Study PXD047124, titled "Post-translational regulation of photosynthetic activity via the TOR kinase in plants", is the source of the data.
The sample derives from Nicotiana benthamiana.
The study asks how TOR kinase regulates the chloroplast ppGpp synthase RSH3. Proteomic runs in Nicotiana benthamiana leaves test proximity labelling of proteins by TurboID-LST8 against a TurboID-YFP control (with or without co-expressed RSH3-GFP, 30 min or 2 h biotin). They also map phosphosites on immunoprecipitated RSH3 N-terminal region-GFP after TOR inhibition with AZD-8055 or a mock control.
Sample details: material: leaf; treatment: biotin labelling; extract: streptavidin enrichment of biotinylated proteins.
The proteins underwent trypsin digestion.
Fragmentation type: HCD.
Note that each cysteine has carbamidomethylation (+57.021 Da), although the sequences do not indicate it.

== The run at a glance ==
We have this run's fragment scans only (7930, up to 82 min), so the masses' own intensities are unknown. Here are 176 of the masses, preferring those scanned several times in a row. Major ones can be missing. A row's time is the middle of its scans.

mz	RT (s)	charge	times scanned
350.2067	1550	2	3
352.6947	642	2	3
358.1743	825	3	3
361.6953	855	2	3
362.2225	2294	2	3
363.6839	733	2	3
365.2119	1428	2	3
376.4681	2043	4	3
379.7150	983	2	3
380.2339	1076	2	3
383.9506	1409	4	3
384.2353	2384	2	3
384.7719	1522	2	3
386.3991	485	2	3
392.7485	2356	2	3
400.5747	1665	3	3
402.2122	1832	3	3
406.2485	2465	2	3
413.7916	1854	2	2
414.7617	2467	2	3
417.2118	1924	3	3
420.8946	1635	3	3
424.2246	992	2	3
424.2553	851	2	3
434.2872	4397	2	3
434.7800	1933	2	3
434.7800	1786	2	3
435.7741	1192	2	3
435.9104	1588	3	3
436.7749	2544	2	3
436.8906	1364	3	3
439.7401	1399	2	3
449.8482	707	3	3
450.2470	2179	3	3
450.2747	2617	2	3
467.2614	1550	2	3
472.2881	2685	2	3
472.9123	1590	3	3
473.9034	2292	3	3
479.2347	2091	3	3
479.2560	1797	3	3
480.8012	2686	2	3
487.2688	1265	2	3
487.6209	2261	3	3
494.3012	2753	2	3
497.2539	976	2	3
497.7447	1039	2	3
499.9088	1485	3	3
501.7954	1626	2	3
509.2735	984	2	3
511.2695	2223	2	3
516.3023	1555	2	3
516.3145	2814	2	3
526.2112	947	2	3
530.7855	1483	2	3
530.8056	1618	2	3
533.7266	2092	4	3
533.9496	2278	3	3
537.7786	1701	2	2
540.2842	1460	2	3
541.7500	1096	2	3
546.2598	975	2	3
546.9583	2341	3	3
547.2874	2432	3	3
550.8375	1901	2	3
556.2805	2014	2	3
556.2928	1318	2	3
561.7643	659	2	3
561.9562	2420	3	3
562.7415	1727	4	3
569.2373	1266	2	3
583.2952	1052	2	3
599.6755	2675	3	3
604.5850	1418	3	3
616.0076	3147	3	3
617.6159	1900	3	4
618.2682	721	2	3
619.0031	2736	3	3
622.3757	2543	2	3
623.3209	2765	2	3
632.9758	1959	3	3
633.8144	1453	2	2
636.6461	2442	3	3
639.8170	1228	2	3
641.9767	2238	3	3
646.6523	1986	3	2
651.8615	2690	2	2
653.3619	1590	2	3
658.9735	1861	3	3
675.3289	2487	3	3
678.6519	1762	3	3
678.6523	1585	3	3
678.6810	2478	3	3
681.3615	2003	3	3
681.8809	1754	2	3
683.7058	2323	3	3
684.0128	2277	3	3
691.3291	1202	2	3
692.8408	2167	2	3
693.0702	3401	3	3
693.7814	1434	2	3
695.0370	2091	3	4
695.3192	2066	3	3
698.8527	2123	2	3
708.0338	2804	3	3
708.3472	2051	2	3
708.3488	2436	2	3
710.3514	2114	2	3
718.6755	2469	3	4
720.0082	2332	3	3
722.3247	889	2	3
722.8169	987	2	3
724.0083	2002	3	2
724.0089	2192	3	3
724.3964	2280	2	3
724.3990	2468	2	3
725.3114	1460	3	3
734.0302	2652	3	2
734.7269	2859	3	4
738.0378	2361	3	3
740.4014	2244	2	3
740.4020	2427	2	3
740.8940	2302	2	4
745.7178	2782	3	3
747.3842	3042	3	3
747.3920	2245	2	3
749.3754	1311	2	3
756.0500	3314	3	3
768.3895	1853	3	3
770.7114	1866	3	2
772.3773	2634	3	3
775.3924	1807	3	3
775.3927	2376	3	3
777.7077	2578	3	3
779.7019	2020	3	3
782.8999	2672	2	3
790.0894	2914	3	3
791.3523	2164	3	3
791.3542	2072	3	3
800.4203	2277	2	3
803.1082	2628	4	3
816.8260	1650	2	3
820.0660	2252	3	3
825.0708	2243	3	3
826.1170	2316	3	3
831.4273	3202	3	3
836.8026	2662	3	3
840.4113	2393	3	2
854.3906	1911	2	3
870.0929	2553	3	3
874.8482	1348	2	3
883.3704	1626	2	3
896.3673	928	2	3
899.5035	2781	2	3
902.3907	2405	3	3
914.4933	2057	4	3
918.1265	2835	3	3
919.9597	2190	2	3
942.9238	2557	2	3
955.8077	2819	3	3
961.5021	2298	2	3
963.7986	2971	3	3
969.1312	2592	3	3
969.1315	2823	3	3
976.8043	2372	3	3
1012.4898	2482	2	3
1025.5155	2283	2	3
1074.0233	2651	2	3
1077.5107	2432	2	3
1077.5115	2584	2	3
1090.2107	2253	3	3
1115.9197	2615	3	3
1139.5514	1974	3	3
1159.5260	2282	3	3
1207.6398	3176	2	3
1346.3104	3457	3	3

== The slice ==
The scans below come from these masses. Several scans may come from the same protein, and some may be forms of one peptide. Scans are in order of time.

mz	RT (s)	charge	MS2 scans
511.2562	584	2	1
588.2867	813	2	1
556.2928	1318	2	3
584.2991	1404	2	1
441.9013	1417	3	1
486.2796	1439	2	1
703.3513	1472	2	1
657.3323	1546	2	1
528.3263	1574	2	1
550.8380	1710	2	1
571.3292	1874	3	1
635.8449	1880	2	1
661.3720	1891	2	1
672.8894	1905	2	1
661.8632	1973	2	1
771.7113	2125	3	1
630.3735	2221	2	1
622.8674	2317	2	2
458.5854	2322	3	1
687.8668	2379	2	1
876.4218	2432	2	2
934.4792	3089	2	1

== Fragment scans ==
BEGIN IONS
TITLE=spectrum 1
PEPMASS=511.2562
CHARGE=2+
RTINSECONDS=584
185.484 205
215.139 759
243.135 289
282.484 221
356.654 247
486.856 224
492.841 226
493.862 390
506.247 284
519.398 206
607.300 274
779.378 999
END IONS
Peptide call: LETATTEEK
Reliability: 90%
Alternative assignments: nothing close
Fragment ions: {"215.139": "a2", "243.135": "b2", "506.247": "y4", "607.300": "y5", "779.378": "y7"}

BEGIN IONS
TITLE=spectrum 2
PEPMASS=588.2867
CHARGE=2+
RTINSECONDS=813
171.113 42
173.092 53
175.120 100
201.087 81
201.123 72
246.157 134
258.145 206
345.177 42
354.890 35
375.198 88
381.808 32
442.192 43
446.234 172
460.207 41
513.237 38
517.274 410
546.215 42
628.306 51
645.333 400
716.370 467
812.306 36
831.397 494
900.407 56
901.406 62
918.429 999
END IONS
Peptide call: SGLSDAQAAQ[+0.9840]AR
Reliability: 99%
Alternative assignments: nothing close
Fragment ions: {"171.113": "internal-GL", "173.092": "internal-AQ[+0.9840]-CO", "175.120": "y1", "201.087": "internal-AQ[+0.9840]", "201.123": "internal-LS", "246.157": "y2", "258.145": "b3", "345.177": "b4", "375.198": "y3", "442.192": "b5-H2O", "446.234": "y4", "460.207": "b5", "517.274": "y5", "628.306": "y6-NH3", "645.333": "y6", "716.370": "y7", "831.397": "y8", "901.406": "y9-NH3", "918.429": "y9"}

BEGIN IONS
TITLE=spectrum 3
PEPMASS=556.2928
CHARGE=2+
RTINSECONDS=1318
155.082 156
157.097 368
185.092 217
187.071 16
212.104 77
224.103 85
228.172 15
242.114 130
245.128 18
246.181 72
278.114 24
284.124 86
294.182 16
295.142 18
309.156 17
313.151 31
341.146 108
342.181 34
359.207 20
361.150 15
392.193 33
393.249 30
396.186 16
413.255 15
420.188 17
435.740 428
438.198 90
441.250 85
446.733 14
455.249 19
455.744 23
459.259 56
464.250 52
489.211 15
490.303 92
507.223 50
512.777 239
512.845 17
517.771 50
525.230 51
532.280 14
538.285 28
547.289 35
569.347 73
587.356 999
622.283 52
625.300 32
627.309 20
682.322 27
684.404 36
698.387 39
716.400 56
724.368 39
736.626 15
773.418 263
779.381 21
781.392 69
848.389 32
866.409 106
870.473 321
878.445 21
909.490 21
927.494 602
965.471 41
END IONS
Peptide call: SPGPGEPPFVK
Reliability: 99%
Alternative assignments: nothing close
Fragment ions: {"155.082": "internal-PG", "157.097": "a2", "185.092": "b2", "187.071": "internal-GE", "212.104": "internal-GPG", "224.103": "b3-H2O", "228.172": "y2-H2O", "242.114": "b3", "245.128": "internal-PF", "246.181": "y2", "284.124": "internal-PGE", "294.182": "y5²⁺", "309.156": "internal-PGPG", "341.146": "internal-GPGE", "342.181": "internal-PPF", "393.249": "y3", "396.186": "b5", "435.740": "y8²⁺", "438.198": "internal-PGPGE", "441.250": "internal-PPFV", "455.249": "y9-H2O²⁺", "464.250": "y9²⁺", "490.303": "y4", "507.223": "b6-H2O", "512.777": "y10²⁺", "525.230": "b6", "547.289": "prec-H2O²⁺", "587.356": "y5", "622.283": "b7", "625.300": "internal-PGEPPF", "698.387": "y6-H2O", "716.400": "y6", "773.418": "y7", "848.389": "b9-H2O", "866.409": "b9", "870.473": "y8", "909.490": "y9-H2O", "927.494": "y9", "965.471": "b10"}

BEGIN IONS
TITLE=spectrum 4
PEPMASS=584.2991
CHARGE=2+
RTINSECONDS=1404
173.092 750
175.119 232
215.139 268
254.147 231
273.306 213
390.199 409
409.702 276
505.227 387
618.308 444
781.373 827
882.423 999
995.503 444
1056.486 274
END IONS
Peptide call: TALTYLDGEGK
Reliability: 99%
Alternative assignments: nothing close
Fragment ions: {"173.092": "b2", "215.139": "internal-LT", "390.199": "y4", "505.227": "y5", "618.308": "y6", "781.373": "y7", "882.423": "y8", "995.503": "y9"}

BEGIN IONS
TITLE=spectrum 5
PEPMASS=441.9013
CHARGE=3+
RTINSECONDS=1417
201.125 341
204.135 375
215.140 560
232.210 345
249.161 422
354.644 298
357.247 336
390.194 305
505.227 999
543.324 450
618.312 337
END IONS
Peptide call: RTALTYLDGEGK
Reliability: 90%
Alternative assignments: nothing close
Fragment ions: {"204.135": "y2", "215.140": "internal-LT", "505.227": "y5", "543.324": "b5", "618.312": "y6"}

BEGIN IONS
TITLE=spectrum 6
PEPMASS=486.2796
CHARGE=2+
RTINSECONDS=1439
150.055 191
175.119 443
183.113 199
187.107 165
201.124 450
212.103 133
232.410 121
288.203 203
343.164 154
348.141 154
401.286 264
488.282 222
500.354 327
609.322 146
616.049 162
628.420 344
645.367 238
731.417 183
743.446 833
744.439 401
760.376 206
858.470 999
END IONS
Peptide call: LDDQVLLR
Reliability: 99%
Alternative assignments: nothing close
Fragment ions: {"175.119": "y1", "201.124": "a2", "288.203": "y2", "343.164": "internal-DQV", "401.286": "y3", "500.354": "y4", "743.446": "y6", "858.470": "y7"}

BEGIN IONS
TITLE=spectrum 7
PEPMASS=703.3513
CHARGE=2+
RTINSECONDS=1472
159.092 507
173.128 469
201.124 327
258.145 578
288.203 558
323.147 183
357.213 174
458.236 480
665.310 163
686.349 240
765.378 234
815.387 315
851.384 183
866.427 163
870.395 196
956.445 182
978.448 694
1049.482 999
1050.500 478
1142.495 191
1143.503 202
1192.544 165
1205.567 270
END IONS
Peptide call: SLGVAYQ[+0.9840]EVPEGR
Reliability: 99%
Alternative assignments: nothing close
Fragment ions: {"173.128": "a2", "201.124": "b2", "258.145": "b3", "357.213": "b4", "458.236": "y4", "686.349": "y6", "815.387": "y7", "978.448": "y8", "1049.482": "y9", "1205.567": "y11"}

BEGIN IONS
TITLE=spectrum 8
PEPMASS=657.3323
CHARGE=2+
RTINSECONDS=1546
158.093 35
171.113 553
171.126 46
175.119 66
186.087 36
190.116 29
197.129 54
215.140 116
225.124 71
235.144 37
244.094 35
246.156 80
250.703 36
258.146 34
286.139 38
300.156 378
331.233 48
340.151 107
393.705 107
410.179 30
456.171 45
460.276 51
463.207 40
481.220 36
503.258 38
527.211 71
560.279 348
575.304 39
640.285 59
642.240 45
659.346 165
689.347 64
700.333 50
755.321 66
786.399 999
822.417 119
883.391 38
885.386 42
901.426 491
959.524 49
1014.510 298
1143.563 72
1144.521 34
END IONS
Peptide call: GLEIDPNN[+0.9840]EALK
Reliability: 95%
Alternative assignments: nothing close
Fragment ions: {"171.113": "b2", "300.156": "b3", "331.233": "y3", "393.705": "y7²⁺", "456.171": "internal-PNN[+0.9840]E", "460.276": "y4", "527.211": "internal-PNN[+0.9840]EA", "575.304": "y5", "689.347": "y6", "786.399": "y7", "901.426": "y8", "1014.510": "y9"}

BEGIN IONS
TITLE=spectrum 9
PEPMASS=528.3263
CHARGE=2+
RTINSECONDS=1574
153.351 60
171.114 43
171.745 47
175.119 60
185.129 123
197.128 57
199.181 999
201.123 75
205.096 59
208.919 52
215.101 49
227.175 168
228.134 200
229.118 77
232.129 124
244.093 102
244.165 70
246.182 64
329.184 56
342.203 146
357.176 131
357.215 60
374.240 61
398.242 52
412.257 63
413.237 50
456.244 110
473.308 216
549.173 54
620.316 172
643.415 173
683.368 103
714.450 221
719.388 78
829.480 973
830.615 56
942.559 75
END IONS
Peptide call: LIN[+0.9840]AGIVQVK
Reliability: 99%
Alternative assignments: nothing close
Fragment ions: {"171.114": "internal-GI", "199.181": "a2", "201.123": "internal-IN[+0.9840]-CO", "227.175": "b2", "228.134": "internal-VQ", "229.118": "internal-IN[+0.9840]", "244.093": "internal-N[+0.9840]AG", "246.182": "y2", "342.203": "b3", "357.176": "internal-IN[+0.9840]AG", "357.215": "y3-NH3", "374.240": "y3", "398.242": "internal-GIVQ", "413.237": "b4", "473.308": "y4", "643.415": "y6", "714.450": "y7", "829.480": "y8", "942.559": "y9"}

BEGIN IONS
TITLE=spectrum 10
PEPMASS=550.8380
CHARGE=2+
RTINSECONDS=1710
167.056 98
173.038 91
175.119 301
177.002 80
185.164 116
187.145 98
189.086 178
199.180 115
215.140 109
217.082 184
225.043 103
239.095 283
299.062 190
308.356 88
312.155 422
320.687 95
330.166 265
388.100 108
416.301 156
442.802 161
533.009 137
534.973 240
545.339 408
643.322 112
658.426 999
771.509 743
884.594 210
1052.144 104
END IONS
Peptide call: SEILEKILR
Reliability: 50%
Alternative assignments: anything else - 50%
Fragment ions: {"175.119": "y1", "189.086": "a2", "217.082": "b2", "312.155": "b3-H2O", "330.166": "b3", "442.802": "y7²⁺", "658.426": "y5", "771.509": "y6", "884.594": "y7"}

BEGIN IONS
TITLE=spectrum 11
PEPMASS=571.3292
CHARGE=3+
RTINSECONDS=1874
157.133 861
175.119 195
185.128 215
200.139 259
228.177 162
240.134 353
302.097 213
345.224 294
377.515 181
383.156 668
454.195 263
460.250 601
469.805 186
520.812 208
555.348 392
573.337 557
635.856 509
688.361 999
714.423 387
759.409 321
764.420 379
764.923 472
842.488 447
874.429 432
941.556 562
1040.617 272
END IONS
Peptide call: ALGSITEVVQTVKNPR
Reliability: 90%
Alternative assignments: nothing close
Fragment ions: {"157.133": "a2", "175.119": "y1", "185.128": "b2", "520.812": "y9²⁺", "635.856": "y11²⁺", "714.423": "y6", "764.420": "y14²⁺", "764.923": "y14²⁺+i", "842.488": "y7", "941.556": "y8", "1040.617": "y9"}

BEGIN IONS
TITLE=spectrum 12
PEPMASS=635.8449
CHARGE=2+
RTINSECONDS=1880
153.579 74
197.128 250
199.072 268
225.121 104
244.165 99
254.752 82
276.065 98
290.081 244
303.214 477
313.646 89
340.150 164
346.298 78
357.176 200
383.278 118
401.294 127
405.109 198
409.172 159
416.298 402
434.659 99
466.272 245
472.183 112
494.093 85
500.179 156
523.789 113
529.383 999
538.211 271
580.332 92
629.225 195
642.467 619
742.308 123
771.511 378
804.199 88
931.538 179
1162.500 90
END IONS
Peptide call: [-17.0265]-QLDCEILIRK
Reliability: 99%
Alternative assignments: nothing close
Fragment ions: {"197.128": "a2", "225.121": "b2", "276.065": "internal-DC", "290.081": "internal-CE", "303.214": "y2", "340.150": "b3", "383.278": "internal-LIR", "405.109": "internal-DCE", "416.298": "y3", "466.272": "y7²⁺", "472.183": "a4", "500.179": "b4", "523.789": "y8²⁺", "529.383": "y4", "580.332": "y9²⁺", "629.225": "b5", "642.467": "y5", "742.308": "b6", "771.511": "y6", "931.538": "y7"}

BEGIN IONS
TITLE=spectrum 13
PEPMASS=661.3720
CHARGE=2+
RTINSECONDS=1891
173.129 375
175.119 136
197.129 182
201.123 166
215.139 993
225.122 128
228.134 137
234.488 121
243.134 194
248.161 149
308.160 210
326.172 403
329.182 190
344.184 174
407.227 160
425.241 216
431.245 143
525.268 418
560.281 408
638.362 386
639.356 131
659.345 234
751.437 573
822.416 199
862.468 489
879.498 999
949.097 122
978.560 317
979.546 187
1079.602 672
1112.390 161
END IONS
Peptide call: EITVQLINYTK
Reliability: 99%
Alternative assignments: nothing close
Fragment ions: {"173.129": "internal-TV-CO", "201.123": "internal-TV", "215.139": "a2", "225.122": "b2-H2O", "228.134": "internal-VQ", "243.134": "b2", "248.161": "y2", "326.172": "b3-H2O", "329.182": "internal-TVQ", "344.184": "b3", "425.241": "b4-H2O", "431.245": "y7-H2O²⁺", "525.268": "y4", "638.362": "y5", "751.437": "y6", "862.468": "y7-NH3", "879.498": "y7", "978.560": "y8", "1079.602": "y9"}

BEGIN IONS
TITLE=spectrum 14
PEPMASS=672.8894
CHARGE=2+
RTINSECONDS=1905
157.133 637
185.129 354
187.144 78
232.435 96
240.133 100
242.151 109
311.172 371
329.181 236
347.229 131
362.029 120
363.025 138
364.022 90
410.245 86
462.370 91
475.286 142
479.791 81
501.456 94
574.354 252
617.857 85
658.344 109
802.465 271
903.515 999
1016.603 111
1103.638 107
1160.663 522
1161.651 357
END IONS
Compared with scan 11, the neutral mass is about 367.20 Da lighter. Shared peaks include that scan's b2. Shifted by that mass: that scan's y6 to 347.229 (y3 here), y7 to 475.286 (y4 here), y8 to 574.354 (y5 here).
Peptide call: ALGSITEVVQTVK
Reliability: 99%
Alternative assignments: nothing close
Fragment ions: {"157.133": "a2", "185.129": "b2", "242.151": "b3", "311.172": "b4-H2O", "329.181": "b4", "347.229": "y3", "475.286": "y4", "574.354": "y5", "802.465": "y7", "903.515": "y8", "1016.603": "y9", "1103.638": "y10", "1160.663": "y11"}

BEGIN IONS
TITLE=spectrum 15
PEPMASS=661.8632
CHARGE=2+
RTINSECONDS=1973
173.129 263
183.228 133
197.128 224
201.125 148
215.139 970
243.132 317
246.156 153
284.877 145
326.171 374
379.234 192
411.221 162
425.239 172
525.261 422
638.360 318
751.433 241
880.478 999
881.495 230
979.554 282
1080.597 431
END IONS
Compared with scan 13, the neutral mass is about 0.98 Da heavier. Recurring here: that scan's b2, y4, y5 and y6. Shifted by that mass: scan 13's y7 to 880.478, y8 to 979.554, y9 to 1080.597.
Peptide call: EITVQ[+0.9840]LINYTK
Reliability: 99%
Alternative assignments: nothing close
Fragment ions: {"173.129": "internal-TV-CO", "201.125": "internal-TV", "215.139": "a2", "243.132": "b2", "326.171": "b3-H2O", "411.221": "y3", "425.239": "b4-H2O", "525.261": "y4", "638.360": "y5", "751.433": "y6", "880.478": "y7", "979.554": "y8", "1080.597": "y9"}

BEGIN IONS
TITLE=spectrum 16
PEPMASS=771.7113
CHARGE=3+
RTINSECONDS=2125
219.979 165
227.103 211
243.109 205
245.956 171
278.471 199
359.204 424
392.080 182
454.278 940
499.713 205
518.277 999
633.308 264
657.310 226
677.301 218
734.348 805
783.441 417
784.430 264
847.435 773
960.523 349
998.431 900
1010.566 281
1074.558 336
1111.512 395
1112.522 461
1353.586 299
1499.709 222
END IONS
Peptide call: [-17.0265]-QAKAM[+15.9949]QDPEIQNILTDPVM[+15.9949]R
Reliability: 90%
Alternative assignments: nothing close
Fragment ions: {"227.103": "internal-PE", "243.109": "internal-QN", "454.278": "y4-CH4SO", "499.713": "b9²⁺", "518.277": "y4", "633.308": "y5", "657.310": "b6", "677.301": "b12²⁺", "734.348": "y6", "783.441": "y7-CH4SO", "847.435": "y7", "960.523": "y8", "998.431": "b9", "1010.566": "y9-CH4SO", "1074.558": "y9", "1111.512": "b10", "1112.522": "b10+i", "1353.586": "b12"}

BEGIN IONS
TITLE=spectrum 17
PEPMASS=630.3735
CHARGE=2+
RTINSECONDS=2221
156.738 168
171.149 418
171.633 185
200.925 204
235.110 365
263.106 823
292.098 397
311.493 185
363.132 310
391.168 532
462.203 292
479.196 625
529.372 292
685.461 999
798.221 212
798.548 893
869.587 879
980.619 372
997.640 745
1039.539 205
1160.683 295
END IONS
Peptide call: VM[+31.9898]QALGVLLGVK
Reliability: 90%
Alternative assignments: nothing close
Fragment ions: {"235.110": "a2", "263.106": "b2", "292.098": "internal-M[+31.9898]Q", "363.132": "internal-M[+31.9898]QA", "391.168": "b3", "462.203": "b4", "529.372": "y5", "685.461": "y7", "798.548": "y8", "869.587": "y9", "980.619": "y10-NH3", "997.640": "y10", "1160.683": "y11"}

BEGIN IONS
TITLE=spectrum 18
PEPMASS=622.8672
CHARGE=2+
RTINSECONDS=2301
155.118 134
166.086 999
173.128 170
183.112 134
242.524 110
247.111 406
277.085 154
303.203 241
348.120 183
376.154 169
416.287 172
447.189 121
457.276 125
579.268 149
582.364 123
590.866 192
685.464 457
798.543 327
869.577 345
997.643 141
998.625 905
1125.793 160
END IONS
Against scan 17, this peptide measures about 15.01 Da lighter. Recurring here: that scan's y7, y8 and y9. Shifted by that mass: scan 17's b3 to 376.154, b4 to 447.189.
Peptide call: VM[+15.9949]Q[+0.9840]ALGVLLGVK
Reliability: 99%
Alternative assignments: nothing close
Fragment ions: {"183.112": "b2-CH4SO", "247.111": "b2", "277.085": "internal-M[+15.9949]Q[+0.9840]", "303.203": "y3", "348.120": "internal-M[+15.9949]Q[+0.9840]A", "376.154": "b3", "416.287": "y4", "447.189": "b4", "590.866": "prec-CH4SO²⁺", "685.464": "y7", "798.543": "y8", "869.577": "y9", "998.625": "y10"}

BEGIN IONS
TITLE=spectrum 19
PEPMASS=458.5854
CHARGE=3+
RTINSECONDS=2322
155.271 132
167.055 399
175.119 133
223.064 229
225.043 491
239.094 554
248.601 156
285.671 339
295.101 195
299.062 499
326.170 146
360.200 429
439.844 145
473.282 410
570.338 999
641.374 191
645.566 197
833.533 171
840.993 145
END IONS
Peptide call: ETLEIFAPLANR
Reliability: 90%
Alternative assignments: nothing close
Fragment ions: {"175.119": "y1", "285.671": "y5²⁺", "326.170": "b3-H2O", "360.200": "y3", "473.282": "y4", "570.338": "y5", "641.374": "y6"}

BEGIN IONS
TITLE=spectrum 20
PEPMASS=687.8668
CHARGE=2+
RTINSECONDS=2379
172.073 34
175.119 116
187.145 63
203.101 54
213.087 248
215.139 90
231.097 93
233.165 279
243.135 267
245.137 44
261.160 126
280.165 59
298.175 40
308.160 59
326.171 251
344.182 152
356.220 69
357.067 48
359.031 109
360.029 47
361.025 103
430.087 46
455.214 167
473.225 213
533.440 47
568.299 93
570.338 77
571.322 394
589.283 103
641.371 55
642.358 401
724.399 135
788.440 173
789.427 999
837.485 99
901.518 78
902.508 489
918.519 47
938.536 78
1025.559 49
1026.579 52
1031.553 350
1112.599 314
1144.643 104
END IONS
Relative to scan 19, the neutral mass is about 0.98 Da heavier. Shared peaks include scan 19's y1. Shifted by that mass: that scan's y5 to 571.322, y6 to 642.358.
Peptide call: ETLEIFAPLAN[+0.9840]R
Reliability: 90%
Alternative assignments: nothing close
Fragment ions: {"175.119": "y1", "187.145": "internal-TL-CO", "203.101": "a2", "213.087": "b2-H2O", "215.139": "internal-TL", "231.097": "b2", "233.165": "internal-IF-CO", "243.135": "internal-LE", "261.160": "internal-IF", "326.171": "b3-H2O", "344.182": "b3", "356.220": "internal-LEI", "455.214": "b4-H2O", "473.225": "b4", "568.299": "b5-H2O", "571.322": "y5", "642.358": "y6", "789.427": "y7", "902.508": "y8", "1031.553": "y9", "1144.643": "y10"}

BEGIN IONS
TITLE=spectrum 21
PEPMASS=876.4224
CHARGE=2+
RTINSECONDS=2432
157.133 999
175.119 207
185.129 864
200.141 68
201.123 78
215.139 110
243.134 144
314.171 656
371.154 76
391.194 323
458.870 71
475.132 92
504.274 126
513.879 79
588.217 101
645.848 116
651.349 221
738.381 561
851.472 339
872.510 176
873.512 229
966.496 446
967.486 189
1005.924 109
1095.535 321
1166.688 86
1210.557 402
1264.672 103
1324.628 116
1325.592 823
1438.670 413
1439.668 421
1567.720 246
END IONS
Peptide call: AIELDDEDISFITN[+0.9840]R
Reliability: 98%
Alternative assignments: nothing close
Fragment ions: {"157.133": "a2", "175.119": "y1", "185.129": "b2", "201.123": "internal-IS", "215.139": "internal-IT", "243.134": "internal-IE", "314.171": "b3", "391.194": "y3", "475.132": "internal-DDED", "504.274": "y4", "651.349": "y5", "738.381": "y6", "851.472": "y7", "966.496": "y8", "1095.535": "y9", "1210.557": "y10", "1325.592": "y11", "1438.670": "y12", "1439.668": "y12+i", "1567.720": "y13"}

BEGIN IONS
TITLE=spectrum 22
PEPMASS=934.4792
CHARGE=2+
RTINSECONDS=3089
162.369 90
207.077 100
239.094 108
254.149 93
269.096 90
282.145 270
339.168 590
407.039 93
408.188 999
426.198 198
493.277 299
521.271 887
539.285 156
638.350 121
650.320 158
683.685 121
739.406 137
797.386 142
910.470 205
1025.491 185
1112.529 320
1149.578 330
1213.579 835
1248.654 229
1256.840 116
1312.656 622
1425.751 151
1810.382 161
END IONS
Peptide call: QGIGSIVTSDLFNEM[+15.9949]LK
Reliability: 99%
Alternative assignments: nothing close
Fragment ions: {"282.145": "b3-NH3", "339.168": "b4-NH3", "426.198": "b5-NH3", "539.285": "b6-NH3", "638.350": "b7-NH3", "650.320": "y5", "739.406": "b8-NH3", "797.386": "y6", "910.470": "y7", "1025.491": "y8", "1112.529": "y9", "1149.578": "y10-CH4SO", "1213.579": "y10", "1248.654": "y11-CH4SO", "1312.656": "y11", "1425.751": "y12"}

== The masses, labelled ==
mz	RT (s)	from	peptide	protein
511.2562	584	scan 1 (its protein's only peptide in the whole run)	LETATTEEK	Pumilio homolog 1 isoform X1 (A0A1S3Y3F6) (rests on one peptide)
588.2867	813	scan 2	SGLSDAQAAQ[+0.9840]AR	Hsp70-Hsp90 organizing protein 3-like (A0AC58TQY0)
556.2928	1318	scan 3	SPGPGEPPFVK	Biotin carboxyl carrier protein of acetyl-CoA carboxylase (A0A1U7UYW6)
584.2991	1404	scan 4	TALTYLDGEGK	Plasma membrane ATPase (A0A1U7Y217)
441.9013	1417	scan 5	RTALTYLDGEGK	Plasma membrane ATPase (A0A1U7Y217)
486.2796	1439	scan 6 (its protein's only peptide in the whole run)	LDDQVLLR	Uncharacterized protein LOC104247436 isoform X1 (A0A1U7YIJ7) (rests on one peptide)
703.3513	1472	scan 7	SLGVAYQ[+0.9840]EVPEGR	Plasma membrane ATPase (A0A1U7Y217)
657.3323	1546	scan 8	GLEIDPNN[+0.9840]EALK	Hsp70-Hsp90 organizing protein 3-like (A0AC58TQY0)
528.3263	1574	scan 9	LIN[+0.9840]AGIVQVK	Hsp70-Hsp90 organizing protein 3-like (A0AC58TQY0)
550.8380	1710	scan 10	SEILEKILR (only a guess)	-
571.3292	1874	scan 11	ALGSITEVVQTVKNPR	Phototropin-2-like isoform X1 (A0AC58TBF2)
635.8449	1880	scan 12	[-17.0265]-QLDCEILIRK	Biotin carboxyl carrier protein of acetyl-CoA carboxylase (A0A1U7UYW6)
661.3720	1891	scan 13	EITVQLINYTK	Phototropin-2-like isoform X1 (A0AC58TBF2)
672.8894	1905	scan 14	ALGSITEVVQTVK	Phototropin-2-like isoform X1 (A0AC58TBF2)
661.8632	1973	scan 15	EITVQ[+0.9840]LINYTK	Phototropin-2-like isoform X1 (A0AC58TBF2)
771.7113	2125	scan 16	[-17.0265]-QAKAM[+15.9949]QDPEIQNILTDPVM[+15.9949]R	a variant or close relative of Hsp70-Hsp90 organizing protein 3-like (A0AC58TQY0)
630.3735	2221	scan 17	VM[+31.9898]QALGVLLGVK	a variant or close relative of Hsp70-Hsp90 organizing protein 3-like (A0AC58TQY0)
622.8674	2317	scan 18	VM[+15.9949]Q[+0.9840]ALGVLLGVK	a variant or close relative of Hsp70-Hsp90 organizing protein 3-like (A0AC58TQY0)
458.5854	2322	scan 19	ETLEIFAPLANR	GTP diphosphokinase (A0A1U7XXE4)
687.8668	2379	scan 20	ETLEIFAPLAN[+0.9840]R	GTP diphosphokinase (A0A1U7XXE4)
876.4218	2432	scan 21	AIELDDEDISFITN[+0.9840]R	Hsp70-Hsp90 organizing protein 3-like (A0AC58TQY0)
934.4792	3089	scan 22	QGIGSIVTSDLFNEM[+15.9949]LK	Acidic endochitinase Q (P17514)

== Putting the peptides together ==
- Scans 2, 8, 9, 16, 17, 18 and 21: 6 peptides of Hsp70-Hsp90 organizing protein 3-like (LOC107764535, A0AC58TQY0, Nicotiana tabacum) or of its close relatives.
- Scans 3 and 12: 2 peptides of Biotin carboxyl carrier protein of acetyl-CoA carboxylase (LOC104211915, A0A1U7UYW6, Nicotiana sylvestris). These scans cover residues 140-149 and 221-231 of its 289 residues.
- Scans 4, 5 and 7: 3 peptides of Plasma membrane ATPase (LOC104240200, A0A1U7Y217, Nicotiana sylvestris). These scans cover residues 410-421 and 461-473 of its 956 residues.
- Scans 11, 13, 14 and 15: 3 peptides of Phototropin-2-like isoform X1 (LOC107764484, A0AC58TBF2, Nicotiana tabacum). These scans cover residues 300-315 and 504-514 of its 986 residues.